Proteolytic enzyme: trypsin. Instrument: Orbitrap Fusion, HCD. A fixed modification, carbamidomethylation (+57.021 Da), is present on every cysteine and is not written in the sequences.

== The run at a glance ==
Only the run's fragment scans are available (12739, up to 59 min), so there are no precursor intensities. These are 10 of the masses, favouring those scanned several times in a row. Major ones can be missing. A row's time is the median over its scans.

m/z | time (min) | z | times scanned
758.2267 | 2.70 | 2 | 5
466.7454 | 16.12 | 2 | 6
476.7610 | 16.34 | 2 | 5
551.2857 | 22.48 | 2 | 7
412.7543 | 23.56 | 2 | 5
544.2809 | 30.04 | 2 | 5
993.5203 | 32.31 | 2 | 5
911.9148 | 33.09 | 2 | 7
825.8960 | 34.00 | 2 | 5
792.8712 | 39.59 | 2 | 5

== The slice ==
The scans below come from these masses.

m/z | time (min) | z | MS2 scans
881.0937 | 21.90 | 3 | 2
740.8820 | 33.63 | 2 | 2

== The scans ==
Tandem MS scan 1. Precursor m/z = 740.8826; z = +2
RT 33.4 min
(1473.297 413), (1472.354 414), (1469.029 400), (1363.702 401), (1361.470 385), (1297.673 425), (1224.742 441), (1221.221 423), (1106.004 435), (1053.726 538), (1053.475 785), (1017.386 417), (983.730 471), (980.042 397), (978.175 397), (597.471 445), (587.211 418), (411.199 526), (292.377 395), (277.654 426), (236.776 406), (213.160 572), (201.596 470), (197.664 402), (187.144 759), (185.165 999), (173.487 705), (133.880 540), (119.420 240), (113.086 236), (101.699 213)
Peptide call: LVTLMTSTQAVCR selected as M+1
Assignment confidence: long shot
Alternative assignments: none close
Labelled peaks: a2 = 185.17 | b2 = 213.16 | y7^2 = 411.20 | y9 = 1053.48

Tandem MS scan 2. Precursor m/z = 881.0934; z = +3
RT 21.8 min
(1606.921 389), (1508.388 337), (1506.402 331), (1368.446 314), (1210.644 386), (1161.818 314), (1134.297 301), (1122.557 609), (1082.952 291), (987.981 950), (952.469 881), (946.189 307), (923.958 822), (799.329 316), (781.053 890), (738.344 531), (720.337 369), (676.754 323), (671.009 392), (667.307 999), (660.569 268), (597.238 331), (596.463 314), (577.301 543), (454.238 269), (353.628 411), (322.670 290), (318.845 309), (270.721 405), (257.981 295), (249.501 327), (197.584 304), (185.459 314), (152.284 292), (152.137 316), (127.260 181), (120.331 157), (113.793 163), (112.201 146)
Peptide call: GEGGPP(+15.99)GVAGPP(+15.99)GGSGPAGP(+15.99)P(+15.99)GPQGVKGER
Assignment confidence: long shot
Alternative assignments: GEGGPP(+15.99)GVAGPP(+15.99)GGSGPAGPP(+15.99)GP(+15.99)QGVKGER (long shot)
Labelled peaks (first sequence): y11^2 = 577.30 | b8 = 667.31 | b9-H2O = 720.34 | b9 = 738.34 | y20^2 = 923.96 | y21^2 = 952.47 | y22^2 = 987.98 | y25^2 = 1122.56

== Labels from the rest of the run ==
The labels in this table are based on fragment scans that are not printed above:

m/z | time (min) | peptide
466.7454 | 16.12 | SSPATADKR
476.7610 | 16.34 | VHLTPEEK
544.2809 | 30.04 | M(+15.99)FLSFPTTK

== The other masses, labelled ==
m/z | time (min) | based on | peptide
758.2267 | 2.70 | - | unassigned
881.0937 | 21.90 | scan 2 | GEGGPP(+15.99)GVAGPP(+15.99)GGSGPAGP(+15.99)P(+15.99)GPQGVKGER (only a guess)
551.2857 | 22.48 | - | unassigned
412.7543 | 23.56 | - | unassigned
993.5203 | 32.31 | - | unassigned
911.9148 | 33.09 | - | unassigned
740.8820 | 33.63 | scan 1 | LVTLMTSTQAVCR selected as M+1 (only a guess)
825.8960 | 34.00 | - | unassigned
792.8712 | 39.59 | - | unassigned